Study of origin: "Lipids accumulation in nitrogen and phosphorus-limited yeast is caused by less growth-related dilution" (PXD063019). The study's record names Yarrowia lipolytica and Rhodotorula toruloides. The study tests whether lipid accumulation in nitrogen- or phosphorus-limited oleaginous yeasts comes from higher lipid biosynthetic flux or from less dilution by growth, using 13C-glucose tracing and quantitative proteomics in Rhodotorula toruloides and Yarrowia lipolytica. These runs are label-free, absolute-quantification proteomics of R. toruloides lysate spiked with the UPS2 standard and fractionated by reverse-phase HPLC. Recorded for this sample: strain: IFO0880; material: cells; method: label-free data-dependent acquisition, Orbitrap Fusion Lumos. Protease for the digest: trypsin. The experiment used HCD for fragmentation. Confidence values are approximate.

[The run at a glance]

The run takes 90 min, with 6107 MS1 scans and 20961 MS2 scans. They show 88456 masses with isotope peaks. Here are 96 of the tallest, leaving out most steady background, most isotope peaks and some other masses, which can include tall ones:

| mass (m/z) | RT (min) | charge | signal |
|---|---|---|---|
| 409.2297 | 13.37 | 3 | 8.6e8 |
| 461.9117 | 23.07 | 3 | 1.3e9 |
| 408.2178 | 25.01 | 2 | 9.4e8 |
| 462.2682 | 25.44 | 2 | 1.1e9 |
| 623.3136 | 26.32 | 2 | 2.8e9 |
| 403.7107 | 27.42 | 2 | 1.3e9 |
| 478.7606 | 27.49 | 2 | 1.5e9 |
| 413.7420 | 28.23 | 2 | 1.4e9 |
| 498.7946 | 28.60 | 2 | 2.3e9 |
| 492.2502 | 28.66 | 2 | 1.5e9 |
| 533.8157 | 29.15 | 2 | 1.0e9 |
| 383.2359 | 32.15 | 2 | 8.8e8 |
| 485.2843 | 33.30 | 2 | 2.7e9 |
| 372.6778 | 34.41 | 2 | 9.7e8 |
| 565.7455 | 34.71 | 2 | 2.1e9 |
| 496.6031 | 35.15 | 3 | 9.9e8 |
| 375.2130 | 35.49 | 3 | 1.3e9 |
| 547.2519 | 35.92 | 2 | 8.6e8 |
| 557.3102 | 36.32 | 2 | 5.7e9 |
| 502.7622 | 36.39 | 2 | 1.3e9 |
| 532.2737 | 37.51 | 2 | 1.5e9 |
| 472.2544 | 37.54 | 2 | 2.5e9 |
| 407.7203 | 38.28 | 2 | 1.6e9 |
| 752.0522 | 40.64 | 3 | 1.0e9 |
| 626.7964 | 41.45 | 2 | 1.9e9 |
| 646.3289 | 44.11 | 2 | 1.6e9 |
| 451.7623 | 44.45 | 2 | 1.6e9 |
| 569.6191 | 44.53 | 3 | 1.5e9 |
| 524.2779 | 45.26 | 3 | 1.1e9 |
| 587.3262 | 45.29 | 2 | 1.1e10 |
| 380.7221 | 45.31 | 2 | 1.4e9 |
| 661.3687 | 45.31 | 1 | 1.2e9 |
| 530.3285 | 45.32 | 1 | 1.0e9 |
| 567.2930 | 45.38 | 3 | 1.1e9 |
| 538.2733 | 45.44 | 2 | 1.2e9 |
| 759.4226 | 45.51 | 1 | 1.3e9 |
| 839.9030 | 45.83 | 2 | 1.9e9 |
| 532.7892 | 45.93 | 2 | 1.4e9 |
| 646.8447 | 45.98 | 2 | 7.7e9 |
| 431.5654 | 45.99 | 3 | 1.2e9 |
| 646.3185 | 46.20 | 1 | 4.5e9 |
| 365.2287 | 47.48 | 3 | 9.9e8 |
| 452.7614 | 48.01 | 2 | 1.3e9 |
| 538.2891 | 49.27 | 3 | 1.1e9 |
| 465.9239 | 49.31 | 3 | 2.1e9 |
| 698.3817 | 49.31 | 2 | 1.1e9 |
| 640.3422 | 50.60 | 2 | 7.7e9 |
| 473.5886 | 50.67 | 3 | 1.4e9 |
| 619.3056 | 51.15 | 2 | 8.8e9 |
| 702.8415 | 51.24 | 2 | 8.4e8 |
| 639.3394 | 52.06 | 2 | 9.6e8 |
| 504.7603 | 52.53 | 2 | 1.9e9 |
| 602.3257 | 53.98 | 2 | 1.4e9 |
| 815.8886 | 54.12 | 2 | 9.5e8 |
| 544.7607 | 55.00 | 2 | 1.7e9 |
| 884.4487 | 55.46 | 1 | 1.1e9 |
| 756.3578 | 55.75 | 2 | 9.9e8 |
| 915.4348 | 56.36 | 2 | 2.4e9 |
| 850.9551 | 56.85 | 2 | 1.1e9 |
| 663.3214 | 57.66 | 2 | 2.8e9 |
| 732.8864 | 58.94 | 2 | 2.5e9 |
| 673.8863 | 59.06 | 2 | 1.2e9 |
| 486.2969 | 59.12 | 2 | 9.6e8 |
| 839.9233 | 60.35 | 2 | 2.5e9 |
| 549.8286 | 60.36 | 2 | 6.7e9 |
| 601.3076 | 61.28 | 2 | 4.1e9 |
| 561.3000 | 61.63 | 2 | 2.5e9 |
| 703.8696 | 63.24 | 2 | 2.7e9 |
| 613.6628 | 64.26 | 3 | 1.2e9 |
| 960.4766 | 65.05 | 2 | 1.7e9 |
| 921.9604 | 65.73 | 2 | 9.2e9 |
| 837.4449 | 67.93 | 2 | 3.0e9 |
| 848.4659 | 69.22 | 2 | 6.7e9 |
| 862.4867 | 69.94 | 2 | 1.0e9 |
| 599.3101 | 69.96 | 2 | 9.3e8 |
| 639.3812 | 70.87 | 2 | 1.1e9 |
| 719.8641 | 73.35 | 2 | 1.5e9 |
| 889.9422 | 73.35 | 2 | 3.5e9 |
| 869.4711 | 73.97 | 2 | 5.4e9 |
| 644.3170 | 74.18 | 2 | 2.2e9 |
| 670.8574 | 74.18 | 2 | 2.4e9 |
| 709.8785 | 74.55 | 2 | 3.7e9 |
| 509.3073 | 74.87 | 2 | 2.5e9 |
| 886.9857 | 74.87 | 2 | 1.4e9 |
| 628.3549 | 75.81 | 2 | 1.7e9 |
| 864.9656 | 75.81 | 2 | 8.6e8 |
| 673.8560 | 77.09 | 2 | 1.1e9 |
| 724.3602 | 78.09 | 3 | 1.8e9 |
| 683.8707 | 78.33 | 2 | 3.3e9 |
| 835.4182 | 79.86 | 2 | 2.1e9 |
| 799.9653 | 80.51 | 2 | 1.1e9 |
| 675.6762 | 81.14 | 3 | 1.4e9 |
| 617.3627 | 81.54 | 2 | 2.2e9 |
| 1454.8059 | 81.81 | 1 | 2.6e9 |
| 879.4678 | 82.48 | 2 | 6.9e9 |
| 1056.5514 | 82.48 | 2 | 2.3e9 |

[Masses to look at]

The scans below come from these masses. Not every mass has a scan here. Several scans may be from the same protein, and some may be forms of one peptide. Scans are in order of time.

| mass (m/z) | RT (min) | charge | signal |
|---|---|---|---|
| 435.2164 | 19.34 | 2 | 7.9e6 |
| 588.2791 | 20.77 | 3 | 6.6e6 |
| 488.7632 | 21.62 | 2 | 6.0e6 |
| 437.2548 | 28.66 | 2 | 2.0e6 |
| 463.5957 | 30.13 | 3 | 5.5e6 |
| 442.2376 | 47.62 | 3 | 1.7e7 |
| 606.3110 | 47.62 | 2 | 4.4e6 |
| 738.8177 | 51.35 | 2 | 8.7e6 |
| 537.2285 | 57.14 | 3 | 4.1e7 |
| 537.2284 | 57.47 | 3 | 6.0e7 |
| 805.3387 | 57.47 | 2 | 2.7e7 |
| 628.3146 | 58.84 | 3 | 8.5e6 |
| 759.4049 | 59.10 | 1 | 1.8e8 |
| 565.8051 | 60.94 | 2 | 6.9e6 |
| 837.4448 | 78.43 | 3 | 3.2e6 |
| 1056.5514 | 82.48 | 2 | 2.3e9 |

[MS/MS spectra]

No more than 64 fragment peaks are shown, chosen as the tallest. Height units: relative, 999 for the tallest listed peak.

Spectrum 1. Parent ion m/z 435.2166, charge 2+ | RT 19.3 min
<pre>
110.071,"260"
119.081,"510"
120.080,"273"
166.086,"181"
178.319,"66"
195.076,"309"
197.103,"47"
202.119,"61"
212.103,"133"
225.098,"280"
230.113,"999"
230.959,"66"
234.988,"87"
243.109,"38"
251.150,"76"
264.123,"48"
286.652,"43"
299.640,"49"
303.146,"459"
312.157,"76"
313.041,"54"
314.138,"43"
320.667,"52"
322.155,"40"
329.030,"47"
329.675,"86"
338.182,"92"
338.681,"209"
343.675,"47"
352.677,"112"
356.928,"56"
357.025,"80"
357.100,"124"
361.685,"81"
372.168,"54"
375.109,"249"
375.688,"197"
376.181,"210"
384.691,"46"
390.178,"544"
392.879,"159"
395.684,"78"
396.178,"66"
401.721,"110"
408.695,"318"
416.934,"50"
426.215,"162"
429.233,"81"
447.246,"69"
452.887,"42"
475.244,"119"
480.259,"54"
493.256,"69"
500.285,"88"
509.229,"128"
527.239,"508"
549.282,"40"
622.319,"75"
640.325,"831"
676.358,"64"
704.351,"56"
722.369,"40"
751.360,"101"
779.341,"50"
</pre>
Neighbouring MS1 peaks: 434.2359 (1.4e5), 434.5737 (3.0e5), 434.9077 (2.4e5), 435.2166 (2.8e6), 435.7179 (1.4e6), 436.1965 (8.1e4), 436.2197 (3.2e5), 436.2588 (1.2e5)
Fragment ions:
| m/z | ion |
|---|---|
| 166.09 | y_1 |
| 303.15 | y_2 |
| 390.18 | y_3 |
| 527.24 | y_4 |
| 264.12 | y_4++ |
| 640.33 | y_5 |
| 320.67 | y_5++ |
| 384.69 | y_6++ |
| 230.11 | b_2 |
| 480.26 | b_4 |
| 704.35 | b_6 |
| 352.68 | b_6++ |
| 372.17 | y_3-H2O |
| 509.23 | y_4-H2O |
| 622.32 | y_5-H2O |
| 751.36 | y_6-NH3 |
| 375.69 | y_6-H2O++ |
| 376.18 | y_6-NH3++ |
| 212.10 | b_2-H2O |
| 549.28 | b_5-H2O |
| 343.68 | b_6-H2O++ |
| 202.12 | a_2 |
| 676.36 | a_6 |
| 426.22 | precursor-H2O++ |
| 197.10 | int. HS-CO |
| 225.10 | int. HS |
| 251.15 | int. IH |
| 338.18 | int. IHS |
| 475.24 | int. IHSH |
| 110.07 | Imm-H |
| 120.08 | Imm-F |
Top candidate: TQIHSHF (99%)
Source protein: 5-methyltetrahydropteroyltriglutamate--homocysteine S-methyltransferase (AAT19DRAFT_9825, A0A2T0A131)

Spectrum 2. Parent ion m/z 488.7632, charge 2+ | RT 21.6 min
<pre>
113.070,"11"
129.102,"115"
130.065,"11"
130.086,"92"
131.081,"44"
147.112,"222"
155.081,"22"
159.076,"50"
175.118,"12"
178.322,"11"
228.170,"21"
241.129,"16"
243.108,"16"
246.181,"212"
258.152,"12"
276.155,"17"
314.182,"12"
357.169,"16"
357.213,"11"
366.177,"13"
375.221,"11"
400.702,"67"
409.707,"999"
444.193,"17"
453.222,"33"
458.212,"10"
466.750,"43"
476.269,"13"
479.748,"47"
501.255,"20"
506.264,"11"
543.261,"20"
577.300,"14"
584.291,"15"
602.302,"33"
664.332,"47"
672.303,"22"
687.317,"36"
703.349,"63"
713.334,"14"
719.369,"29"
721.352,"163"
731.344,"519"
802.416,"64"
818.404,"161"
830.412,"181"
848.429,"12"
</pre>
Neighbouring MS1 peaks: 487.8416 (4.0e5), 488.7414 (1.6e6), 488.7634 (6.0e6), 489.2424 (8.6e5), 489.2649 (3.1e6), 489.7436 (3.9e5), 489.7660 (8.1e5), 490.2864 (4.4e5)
Fragment ions:
| m/z | ion |
|---|---|
| 147.11 | y_1 |
| 246.18 | y_2 |
| 375.22 | y_3 |
| 476.27 | y_4 |
| 719.37 | y_6 |
| 258.15 | b_2 |
| 501.26 | b_4 |
| 602.30 | b_5 |
| 731.34 | b_6 |
| 366.18 | b_6++ |
| 830.41 | b_7 |
| 129.10 | y_1-H2O |
| 130.09 | y_1-NH3 |
| 228.17 | y_2-H2O |
| 357.21 | y_3-H2O |
| 241.13 | b_2-NH3 |
| 584.29 | b_5-H2O |
| 713.33 | b_6-H2O |
| 357.17 | b_6-H2O++ |
| 703.35 | a_6 |
| 802.42 | a_7 |
Top candidate: TRGWTEVK (99%)
Source protein: 5-methyltetrahydropteroyltriglutamate--homocysteine S-methyltransferase (AAT19DRAFT_9825, A0A2T0A131)
Apparently also in the isolation window: ASPGSAMVEK (2+), giving b_2 159.08, y_2 276.16, y_4 506.26, y_5 577.30, y_6 664.33, y_7 721.35, y_8 818.40

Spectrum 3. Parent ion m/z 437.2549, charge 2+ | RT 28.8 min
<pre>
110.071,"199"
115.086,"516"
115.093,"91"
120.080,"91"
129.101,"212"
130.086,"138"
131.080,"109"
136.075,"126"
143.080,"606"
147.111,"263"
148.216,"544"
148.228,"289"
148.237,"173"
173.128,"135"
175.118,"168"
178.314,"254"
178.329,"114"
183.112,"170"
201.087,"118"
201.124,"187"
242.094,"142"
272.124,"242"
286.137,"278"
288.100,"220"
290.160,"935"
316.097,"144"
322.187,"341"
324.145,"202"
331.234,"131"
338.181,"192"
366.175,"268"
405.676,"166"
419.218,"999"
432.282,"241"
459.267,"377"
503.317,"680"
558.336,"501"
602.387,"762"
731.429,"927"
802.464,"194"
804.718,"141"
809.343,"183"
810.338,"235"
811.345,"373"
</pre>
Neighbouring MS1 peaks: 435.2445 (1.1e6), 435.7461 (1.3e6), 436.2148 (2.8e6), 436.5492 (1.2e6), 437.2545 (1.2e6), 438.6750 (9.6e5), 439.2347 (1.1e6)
Fragment ions:
| m/z | ion |
|---|---|
| 147.11 | y_1 |
| 331.23 | y_3 |
| 432.28 | y_4 |
| 503.32 | y_5 |
| 602.39 | y_6 |
| 731.43 | y_7 |
| 802.46 | y_8 |
| 143.08 | b_2 |
| 272.12 | b_3 |
| 129.10 | y_1-H2O |
| 130.09 | y_1-NH3 |
| 201.12 | y_2-NH3 |
| 115.09 | a_2 |
Top candidate: AAEVATLAK (99%)
Source protein: 5-methyltetrahydropteroyltriglutamate--homocysteine S-methyltransferase (AAT19DRAFT_9825, A0A2T0A131)

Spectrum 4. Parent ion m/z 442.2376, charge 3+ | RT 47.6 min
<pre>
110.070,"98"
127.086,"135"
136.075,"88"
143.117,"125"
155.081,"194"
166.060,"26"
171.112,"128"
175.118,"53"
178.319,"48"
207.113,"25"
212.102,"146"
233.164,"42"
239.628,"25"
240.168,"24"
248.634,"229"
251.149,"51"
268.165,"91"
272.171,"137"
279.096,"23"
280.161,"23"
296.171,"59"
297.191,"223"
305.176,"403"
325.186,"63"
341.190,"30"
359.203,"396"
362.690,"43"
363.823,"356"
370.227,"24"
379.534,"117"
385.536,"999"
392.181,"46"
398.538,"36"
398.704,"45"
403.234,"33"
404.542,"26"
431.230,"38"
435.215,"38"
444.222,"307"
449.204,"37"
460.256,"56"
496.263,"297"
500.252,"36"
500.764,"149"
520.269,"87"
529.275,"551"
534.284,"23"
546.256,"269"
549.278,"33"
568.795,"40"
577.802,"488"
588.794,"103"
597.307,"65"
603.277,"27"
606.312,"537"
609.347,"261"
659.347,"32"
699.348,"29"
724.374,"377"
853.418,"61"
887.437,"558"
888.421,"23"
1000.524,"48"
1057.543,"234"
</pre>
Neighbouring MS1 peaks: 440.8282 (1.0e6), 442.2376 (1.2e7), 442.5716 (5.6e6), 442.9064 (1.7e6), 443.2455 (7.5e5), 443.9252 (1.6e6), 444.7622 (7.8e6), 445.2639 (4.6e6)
Fragment ions:
| m/z | ion |
|---|---|
| 175.12 | y_1 |
| 272.17 | y_2 |
| 359.20 | y_3 |
| 496.26 | y_4 |
| 248.63 | y_4++ |
| 609.35 | y_5 |
| 305.18 | y_5++ |
| 724.37 | y_6 |
| 362.69 | y_6++ |
| 887.44 | y_7 |
| 444.22 | y_7++ |
| 1000.52 | y_8 |
| 500.76 | y_8++ |
| 1057.54 | y_9 |
| 529.28 | y_9++ |
| 577.80 | y_10++ |
| 385.54 | y_10+++ |
| 606.31 | y_11++ |
| 404.54 | y_11+++ |
| 171.11 | b_2 |
| 268.17 | b_3 |
| 325.19 | b_4 |
| 341.19 | y_3-H2O |
| 239.63 | y_4-H2O++ |
| 296.17 | y_5-H2O++ |
| 435.22 | y_7-H2O++ |
| 520.27 | y_9-H2O++ |
| 568.80 | y_10-H2O++ |
| 597.31 | y_11-H2O++ |
| 143.12 | a_2 |
| 240.17 | a_3 |
| 297.19 | a_4 |
| 127.09 | int. GP-CO |
| 155.08 | int. GP |
| 212.10 | int. GPG |
| 251.15 | int. IH |
| 279.10 | int. YD |
| 392.18 | int. LYD |
| 431.23 | int. PGLY |
| 449.20 | int. GLYD |
| 546.26 | int. PGLYD |
| 110.07 | Imm-H |
| 136.08 | Imm-Y |
Top candidate: IGPGLYDIHSPR (99%)
Source protein: 5-methyltetrahydropteroyltriglutamate--homocysteine S-methyltransferase (AAT19DRAFT_9825, A0A2T0A131)

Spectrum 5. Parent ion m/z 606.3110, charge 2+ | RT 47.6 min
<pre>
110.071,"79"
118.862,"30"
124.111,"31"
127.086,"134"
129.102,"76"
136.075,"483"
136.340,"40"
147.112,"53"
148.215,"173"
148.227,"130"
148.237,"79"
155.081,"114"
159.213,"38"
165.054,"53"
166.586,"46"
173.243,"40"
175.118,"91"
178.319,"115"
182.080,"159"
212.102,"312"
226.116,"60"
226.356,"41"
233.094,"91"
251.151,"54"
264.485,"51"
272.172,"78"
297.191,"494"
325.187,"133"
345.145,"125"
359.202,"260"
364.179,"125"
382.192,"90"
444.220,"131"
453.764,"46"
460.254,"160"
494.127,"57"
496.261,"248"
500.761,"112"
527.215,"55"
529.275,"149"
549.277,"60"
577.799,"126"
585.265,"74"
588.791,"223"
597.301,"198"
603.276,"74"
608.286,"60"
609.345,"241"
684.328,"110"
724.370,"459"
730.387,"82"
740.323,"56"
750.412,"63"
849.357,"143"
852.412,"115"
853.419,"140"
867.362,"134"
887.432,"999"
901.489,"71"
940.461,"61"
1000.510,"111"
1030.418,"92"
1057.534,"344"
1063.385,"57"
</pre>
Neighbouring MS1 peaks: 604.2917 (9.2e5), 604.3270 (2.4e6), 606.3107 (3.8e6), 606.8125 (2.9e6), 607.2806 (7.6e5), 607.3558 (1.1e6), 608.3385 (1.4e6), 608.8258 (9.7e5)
Relative to scan 4, the neutral mass is about 113.08 Da lighter. The two peak together, so the shorter may have broken off the longer in the ion source. Shared peaks include that scan's y_6, y_7, y_7++, y_8, y_8++, y_9, y_9++ and y_10++. Shifted by that mass: that scan's b_3 to 155.08 (b_2 here), b_4 to 212.10 (b_3 here).
Fragment ions:
| m/z | ion |
|---|---|
| 175.12 | y_1 |
| 272.17 | y_2 |
| 359.20 | y_3 |
| 496.26 | y_4 |
| 609.35 | y_5 |
| 724.37 | y_6 |
| 887.43 | y_7 |
| 444.22 | y_7++ |
| 1000.51 | y_8 |
| 500.76 | y_8++ |
| 1057.53 | y_9 |
| 529.28 | y_9++ |
| 577.80 | y_10++ |
| 155.08 | b_2 |
| 212.10 | b_3 |
| 325.19 | b_4 |
| 603.28 | b_6 |
| 853.42 | b_8 |
| 585.27 | b_6-H2O |
| 127.09 | a_2 |
| 297.19 | a_4 |
| 597.30 | precursor-H2O++ |
| 251.15 | int. IH |
| 110.07 | Imm-H |
| 136.08 | Imm-Y |
Top candidate: GPGLYDIHSPR (99%)
Source protein: 5-methyltetrahydropteroyltriglutamate--homocysteine S-methyltransferase (AAT19DRAFT_9825, A0A2T0A131)

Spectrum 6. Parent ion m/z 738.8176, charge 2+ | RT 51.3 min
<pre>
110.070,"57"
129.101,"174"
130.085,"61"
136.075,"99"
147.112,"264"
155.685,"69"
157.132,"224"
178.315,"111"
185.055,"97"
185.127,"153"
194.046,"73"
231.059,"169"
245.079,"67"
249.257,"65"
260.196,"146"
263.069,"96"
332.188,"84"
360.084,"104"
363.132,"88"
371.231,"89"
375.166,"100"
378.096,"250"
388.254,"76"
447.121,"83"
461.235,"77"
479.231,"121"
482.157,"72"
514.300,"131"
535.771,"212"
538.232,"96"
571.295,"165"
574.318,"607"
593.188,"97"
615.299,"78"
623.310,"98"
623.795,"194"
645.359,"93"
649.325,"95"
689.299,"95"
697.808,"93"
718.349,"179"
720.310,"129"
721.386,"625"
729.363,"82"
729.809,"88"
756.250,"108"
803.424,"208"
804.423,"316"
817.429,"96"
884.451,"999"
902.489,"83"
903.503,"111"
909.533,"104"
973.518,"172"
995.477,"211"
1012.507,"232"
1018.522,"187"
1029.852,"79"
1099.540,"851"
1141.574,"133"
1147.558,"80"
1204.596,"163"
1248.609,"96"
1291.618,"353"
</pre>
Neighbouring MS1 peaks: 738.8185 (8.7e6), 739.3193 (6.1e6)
Fragment ions:
| m/z | ion |
|---|---|
| 147.11 | y_1 |
| 260.20 | y_2 |
| 388.25 | y_3 |
| 574.32 | y_5 |
| 721.39 | y_6 |
| 884.45 | y_7 |
| 1012.51 | y_8 |
| 1099.54 | y_9 |
| 623.80 | y_10++ |
| 231.06 | b_2 |
| 378.10 | b_3 |
| 593.19 | b_5 |
| 756.25 | b_6 |
| 129.10 | y_1-H2O |
| 130.09 | y_1-NH3 |
| 371.23 | y_3-NH3 |
| 995.48 | y_8-NH3 |
| 360.08 | b_3-H2O |
| 447.12 | b_4-H2O |
| 729.81 | precursor-H2O++ |
| 263.07 | int. DM[+15.9949] |
| 363.13 | int. M[+15.9949]SQ |
| 136.08 | Imm-Y |
Top candidate: N[+0.9840]DM[+15.9949]SQYFGEQLK (99%)
Source protein: 5-methyltetrahydropteroyltriglutamate--homocysteine S-methyltransferase (AAT19DRAFT_9825, A0A2T0A131)

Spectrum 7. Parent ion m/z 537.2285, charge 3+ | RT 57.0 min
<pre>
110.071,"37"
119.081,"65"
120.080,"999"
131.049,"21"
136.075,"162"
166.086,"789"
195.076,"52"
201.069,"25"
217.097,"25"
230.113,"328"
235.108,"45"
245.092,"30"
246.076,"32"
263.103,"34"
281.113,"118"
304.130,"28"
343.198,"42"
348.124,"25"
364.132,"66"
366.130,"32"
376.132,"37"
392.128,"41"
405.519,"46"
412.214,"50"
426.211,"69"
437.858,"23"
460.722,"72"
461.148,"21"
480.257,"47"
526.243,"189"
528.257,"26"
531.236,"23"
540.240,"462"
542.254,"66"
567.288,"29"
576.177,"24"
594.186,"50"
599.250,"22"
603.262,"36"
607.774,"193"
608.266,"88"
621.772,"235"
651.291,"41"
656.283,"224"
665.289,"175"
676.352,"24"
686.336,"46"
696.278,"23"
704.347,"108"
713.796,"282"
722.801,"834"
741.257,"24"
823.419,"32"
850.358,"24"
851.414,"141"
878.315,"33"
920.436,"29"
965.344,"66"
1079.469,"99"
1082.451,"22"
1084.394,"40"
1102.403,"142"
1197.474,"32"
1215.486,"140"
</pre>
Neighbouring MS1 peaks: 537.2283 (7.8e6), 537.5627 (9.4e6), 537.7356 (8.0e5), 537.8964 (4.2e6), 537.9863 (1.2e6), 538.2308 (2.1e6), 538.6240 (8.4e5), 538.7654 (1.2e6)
Relative to scan 1, the neutral mass is about 740.25 Da heavier. Shared peaks include that scan's b_2, b_4, b_6 and y_1. Moved by the same mass, divided by the ion's charge: scan 1's b_6++ to 722.80 (b_11++ here).
Fragment ions:
| m/z | ion |
|---|---|
| 166.09 | y_1 |
| 281.11 | y_2 |
| 230.11 | b_2 |
| 343.20 | b_3 |
| 480.26 | b_4 |
| 567.29 | b_5 |
| 704.35 | b_6 |
| 851.41 | b_7 |
| 426.21 | b_7++ |
| 1079.47 | b_8 |
| 540.24 | b_8++ |
| 621.77 | b_9++ |
| 665.29 | b_10++ |
| 722.80 | b_11++ |
| 263.10 | y_2-H2O |
| 741.26 | y_5-H2O |
| 686.34 | b_6-H2O |
| 656.28 | b_10-H2O++ |
| 713.80 | b_11-H2O++ |
| 676.35 | a_6 |
| 823.42 | a_7 |
| 364.13 | int. C[+125.0477]Y-CO |
| 366.13 | int. YSD |
| 376.13 | int. FC[+125.0477] |
| 392.13 | int. C[+125.0477]Y |
| 594.19 | int. C[+125.0477]YSD |
| 110.07 | Imm-H |
| 120.08 | Imm-F |
| 136.08 | Imm-Y |
Top candidate: TQIHSHFC[+125.0477]YSDF (99%)
Source protein: 5-methyltetrahydropteroyltriglutamate--homocysteine S-methyltransferase (AAT19DRAFT_9825, A0A2T0A131)

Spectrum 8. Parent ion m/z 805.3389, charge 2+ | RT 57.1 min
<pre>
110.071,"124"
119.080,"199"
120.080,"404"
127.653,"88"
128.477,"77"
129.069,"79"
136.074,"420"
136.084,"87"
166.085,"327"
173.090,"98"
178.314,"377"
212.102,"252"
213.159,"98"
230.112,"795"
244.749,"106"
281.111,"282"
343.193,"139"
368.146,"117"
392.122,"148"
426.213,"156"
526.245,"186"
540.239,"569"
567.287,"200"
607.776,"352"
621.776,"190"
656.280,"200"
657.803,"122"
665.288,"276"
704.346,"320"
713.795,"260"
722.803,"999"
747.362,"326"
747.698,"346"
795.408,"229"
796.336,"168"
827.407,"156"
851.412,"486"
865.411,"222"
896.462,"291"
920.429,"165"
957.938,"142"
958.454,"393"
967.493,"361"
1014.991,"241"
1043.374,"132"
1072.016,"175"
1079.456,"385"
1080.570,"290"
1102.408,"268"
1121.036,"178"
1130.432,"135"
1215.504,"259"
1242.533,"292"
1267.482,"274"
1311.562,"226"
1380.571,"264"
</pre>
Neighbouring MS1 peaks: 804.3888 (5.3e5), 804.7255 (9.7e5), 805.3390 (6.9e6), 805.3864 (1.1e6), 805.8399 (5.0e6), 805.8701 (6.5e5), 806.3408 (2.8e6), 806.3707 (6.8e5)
The same neutral mass as scan 7, in a different charge state and at about the same time. Recurring here: scan 7's b_7++, b_8, b_8++, b_9++, b_10++, b_11++, y_1 and y_2.
Fragment ions:
| m/z | ion |
|---|---|
| 166.09 | y_1 |
| 281.11 | y_2 |
| 368.15 | y_3 |
| 1043.37 | y_7 |
| 1130.43 | y_8 |
| 1267.48 | y_9 |
| 1380.57 | y_10 |
| 230.11 | b_2 |
| 343.19 | b_3 |
| 567.29 | b_5 |
| 704.35 | b_6 |
| 851.41 | b_7 |
| 426.21 | b_7++ |
| 1079.46 | b_8 |
| 540.24 | b_8++ |
| 1242.53 | b_9 |
| 621.78 | b_9++ |
| 665.29 | b_10++ |
| 722.80 | b_11++ |
| 212.10 | b_2-H2O |
| 1311.56 | b_10-H2O |
| 656.28 | b_10-H2O++ |
| 713.80 | b_11-H2O++ |
| 796.34 | precursor-H2O++ |
| 110.07 | Imm-H |
| 120.08 | Imm-F |
| 136.07 | Imm-Y |
Top candidate: TQIHSHFC[+125.0477]YSDF (99%)
Source protein: 5-methyltetrahydropteroyltriglutamate--homocysteine S-methyltransferase (AAT19DRAFT_9825, A0A2T0A131)

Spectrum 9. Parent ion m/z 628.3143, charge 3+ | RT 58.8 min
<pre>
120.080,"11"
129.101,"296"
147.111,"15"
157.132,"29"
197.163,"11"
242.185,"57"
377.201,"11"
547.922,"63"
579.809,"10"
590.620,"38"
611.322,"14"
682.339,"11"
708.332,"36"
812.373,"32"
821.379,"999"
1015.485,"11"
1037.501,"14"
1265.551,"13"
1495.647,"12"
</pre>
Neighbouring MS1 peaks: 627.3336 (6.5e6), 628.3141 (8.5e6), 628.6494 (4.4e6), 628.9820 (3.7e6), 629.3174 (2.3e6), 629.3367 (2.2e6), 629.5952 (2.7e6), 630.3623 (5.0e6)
Fragment ions:
| m/z | ion |
|---|---|
| 147.11 | y_1 |
| 377.20 | y_3 |
| 682.34 | y_6 |
| 1015.49 | y_8 |
| 708.33 | y_11++ |
| 821.38 | y_13++ |
| 547.92 | y_13+++ |
| 590.62 | y_14+++ |
| 242.19 | b_2 |
| 129.10 | y_1-H2O |
| 812.37 | y_7-NH3 |
| 1037.50 | b_8-NH3 |
| 120.08 | Imm-F |
Top candidate: LKPEERDWFSFATEK (90%)
Source protein: 5-methyltetrahydropteroyltriglutamate--homocysteine S-methyltransferase (AAT19DRAFT_9825, A0A2T0A131)

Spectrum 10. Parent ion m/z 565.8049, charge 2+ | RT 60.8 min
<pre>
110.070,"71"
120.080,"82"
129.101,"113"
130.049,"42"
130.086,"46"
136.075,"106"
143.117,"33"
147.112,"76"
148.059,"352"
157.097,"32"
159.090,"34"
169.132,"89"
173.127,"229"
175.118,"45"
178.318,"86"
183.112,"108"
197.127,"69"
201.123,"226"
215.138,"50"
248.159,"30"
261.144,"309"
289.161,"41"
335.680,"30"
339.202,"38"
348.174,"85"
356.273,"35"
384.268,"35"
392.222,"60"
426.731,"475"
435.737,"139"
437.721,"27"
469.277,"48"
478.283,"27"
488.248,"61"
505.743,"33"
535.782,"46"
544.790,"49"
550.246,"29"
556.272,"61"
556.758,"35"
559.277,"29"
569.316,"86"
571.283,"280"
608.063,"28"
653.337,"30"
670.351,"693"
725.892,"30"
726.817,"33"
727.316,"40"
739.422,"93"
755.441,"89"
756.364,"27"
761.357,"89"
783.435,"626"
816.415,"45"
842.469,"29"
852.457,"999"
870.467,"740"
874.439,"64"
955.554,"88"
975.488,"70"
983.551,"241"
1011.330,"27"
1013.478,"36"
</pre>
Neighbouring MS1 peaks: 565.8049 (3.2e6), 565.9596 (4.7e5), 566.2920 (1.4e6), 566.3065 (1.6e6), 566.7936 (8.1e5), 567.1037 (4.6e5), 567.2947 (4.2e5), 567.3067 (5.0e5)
Fragment ions:
| m/z | ion |
|---|---|
| 148.06 | y_1 |
| 261.14 | y_2 |
| 348.17 | y_3 |
| 571.28 | b_5 |
| 670.35 | b_6 |
| 335.68 | b_6++ |
| 783.44 | b_7 |
| 392.22 | b_7++ |
| 870.47 | b_8 |
| 435.74 | b_8++ |
| 983.55 | b_9 |
| 130.05 | y_1-H2O |
| 852.46 | b_8-H2O |
| 426.73 | b_8-H2O++ |
| 755.44 | a_7 |
| 842.47 | a_8 |
| 955.55 | a_9 |
| 173.13 | int. IS-CO |
| 183.11 | int. IS-H2O |
| 201.12 | int. IS |
Top candidate: RLDADVISIE (99%)
Source protein: 5-methyltetrahydropteroyltriglutamate--homocysteine S-methyltransferase (AAT19DRAFT_9825, A0A2T0A131)

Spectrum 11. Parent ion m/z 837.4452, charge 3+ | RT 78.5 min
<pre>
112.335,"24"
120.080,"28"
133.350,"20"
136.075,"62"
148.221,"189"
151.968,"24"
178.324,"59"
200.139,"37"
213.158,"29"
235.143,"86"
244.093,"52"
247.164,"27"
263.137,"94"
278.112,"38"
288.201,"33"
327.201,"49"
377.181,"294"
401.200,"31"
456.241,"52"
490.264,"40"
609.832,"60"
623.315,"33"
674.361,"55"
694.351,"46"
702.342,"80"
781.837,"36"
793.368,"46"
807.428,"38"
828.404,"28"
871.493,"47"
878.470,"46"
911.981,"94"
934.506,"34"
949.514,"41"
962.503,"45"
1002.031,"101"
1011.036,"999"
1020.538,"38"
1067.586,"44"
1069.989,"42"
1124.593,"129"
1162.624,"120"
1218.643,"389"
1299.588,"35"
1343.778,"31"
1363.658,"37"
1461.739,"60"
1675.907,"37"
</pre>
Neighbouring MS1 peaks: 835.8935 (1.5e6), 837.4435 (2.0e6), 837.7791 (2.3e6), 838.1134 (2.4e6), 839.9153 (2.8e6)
Fragment ions:
| m/z | ion |
|---|---|
| 288.20 | y_2 |
| 871.49 | y_7 |
| 1162.62 | y_10 |
| 1675.91 | y_15 |
| 911.98 | y_16++ |
| 962.50 | y_17++ |
| 1011.04 | y_18++ |
| 1067.59 | y_19++ |
| 1124.59 | y_20++ |
| 263.14 | b_2 |
| 377.18 | b_3 |
| 490.26 | b_4 |
| 1002.03 | y_18-H2O++ |
| 235.14 | a_2 |
| 278.11 | int. YN |
| 401.20 | int. PTTT |
| 120.08 | Imm-F |
| 136.08 | Imm-Y |
Top candidate: VYNLPTFPTTTIGSFPQTKEIR (90%)
Source protein: 5-methyltetrahydropteroyltriglutamate--homocysteine S-methyltransferase (AAT19DRAFT_9825, A0A2T0A131)

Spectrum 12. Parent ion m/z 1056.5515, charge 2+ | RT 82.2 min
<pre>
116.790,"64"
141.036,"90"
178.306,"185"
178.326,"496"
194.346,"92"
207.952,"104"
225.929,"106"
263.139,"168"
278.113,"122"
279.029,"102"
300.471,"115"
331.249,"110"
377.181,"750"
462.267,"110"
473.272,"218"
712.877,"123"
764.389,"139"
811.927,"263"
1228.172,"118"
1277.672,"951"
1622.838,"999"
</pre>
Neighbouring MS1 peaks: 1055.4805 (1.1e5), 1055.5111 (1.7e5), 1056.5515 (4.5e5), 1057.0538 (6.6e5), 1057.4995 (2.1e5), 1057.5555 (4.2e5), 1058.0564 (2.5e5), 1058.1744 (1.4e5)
Relative to scan 11, this peptide measures about 398.23 Da lighter. Shared peaks include that scan's b_2 and b_3. Shifted by that mass, divided by the ion's charge: that scan's y_7 to 473.27 (y_4 here), y_10 to 764.39 (y_7 here), y_15 to 1277.67 (y_12 here), y_16++ to 712.88 (y_13++ here), y_18++ to 811.93 (y_15++ here).
Fragment ions:
| m/z | ion |
|---|---|
| 473.27 | y_4 |
| 764.39 | y_7 |
| 1277.67 | y_12 |
| 712.88 | y_13++ |
| 1622.84 | y_15 |
| 811.93 | y_15++ |
| 263.14 | b_2 |
| 377.18 | b_3 |
| 278.11 | int. YN |
Top candidate: VYNLPTFPTTTIGSFPQTK (90%)
Source protein: 5-methyltetrahydropteroyltriglutamate--homocysteine S-methyltransferase (AAT19DRAFT_9825, A0A2T0A131)

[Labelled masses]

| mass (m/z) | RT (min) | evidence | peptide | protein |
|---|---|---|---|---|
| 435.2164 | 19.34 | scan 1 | TQIHSHF | 5-methyltetrahydropteroyltriglutamate--homocysteine S-methyltransferase (A0A2T0A131) |
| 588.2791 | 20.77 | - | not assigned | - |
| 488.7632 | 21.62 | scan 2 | TRGWTEVK | 5-methyltetrahydropteroyltriglutamate--homocysteine S-methyltransferase (A0A2T0A131) |
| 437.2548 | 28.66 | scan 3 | AAEVATLAK | 5-methyltetrahydropteroyltriglutamate--homocysteine S-methyltransferase (A0A2T0A131) |
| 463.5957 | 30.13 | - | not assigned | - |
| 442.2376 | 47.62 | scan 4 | IGPGLYDIHSPR | 5-methyltetrahydropteroyltriglutamate--homocysteine S-methyltransferase (A0A2T0A131) |
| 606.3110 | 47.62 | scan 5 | GPGLYDIHSPR | 5-methyltetrahydropteroyltriglutamate--homocysteine S-methyltransferase (A0A2T0A131) |
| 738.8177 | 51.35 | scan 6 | N[+0.9840]DM[+15.9949]SQYFGEQLK | 5-methyltetrahydropteroyltriglutamate--homocysteine S-methyltransferase (A0A2T0A131) |
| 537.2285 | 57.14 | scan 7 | TQIHSHFC[+125.0477]YSDF | 5-methyltetrahydropteroyltriglutamate--homocysteine S-methyltransferase (A0A2T0A131) |
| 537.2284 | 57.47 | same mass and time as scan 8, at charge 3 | TQIHSHFC[+125.0477]YSDF | 5-methyltetrahydropteroyltriglutamate--homocysteine S-methyltransferase (A0A2T0A131) |
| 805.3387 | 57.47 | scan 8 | TQIHSHFC[+125.0477]YSDF | 5-methyltetrahydropteroyltriglutamate--homocysteine S-methyltransferase (A0A2T0A131) |
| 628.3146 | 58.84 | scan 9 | LKPEERDWFSFATEK | 5-methyltetrahydropteroyltriglutamate--homocysteine S-methyltransferase (A0A2T0A131) |
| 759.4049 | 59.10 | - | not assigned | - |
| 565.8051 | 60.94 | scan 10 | RLDADVISIE | 5-methyltetrahydropteroyltriglutamate--homocysteine S-methyltransferase (A0A2T0A131) |
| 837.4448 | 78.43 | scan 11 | VYNLPTFPTTTIGSFPQTKEIR | 5-methyltetrahydropteroyltriglutamate--homocysteine S-methyltransferase (A0A2T0A131) |
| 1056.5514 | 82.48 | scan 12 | VYNLPTFPTTTIGSFPQTK | 5-methyltetrahydropteroyltriglutamate--homocysteine S-methyltransferase (A0A2T0A131) |

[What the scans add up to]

- Scans 1, 2, 3, 4, 5, 6, 7, 8, 9, 10, 11 and 12: 11 peptides of 5-methyltetrahydropteroyltriglutamate--homocysteine S-methyltransferase (AAT19DRAFT_9825, A0A2T0A131). These scans cover residues 348-371, 431-452, 499-510, 647-658, 667-676, 697-708 and 742-749 of its 767 residues.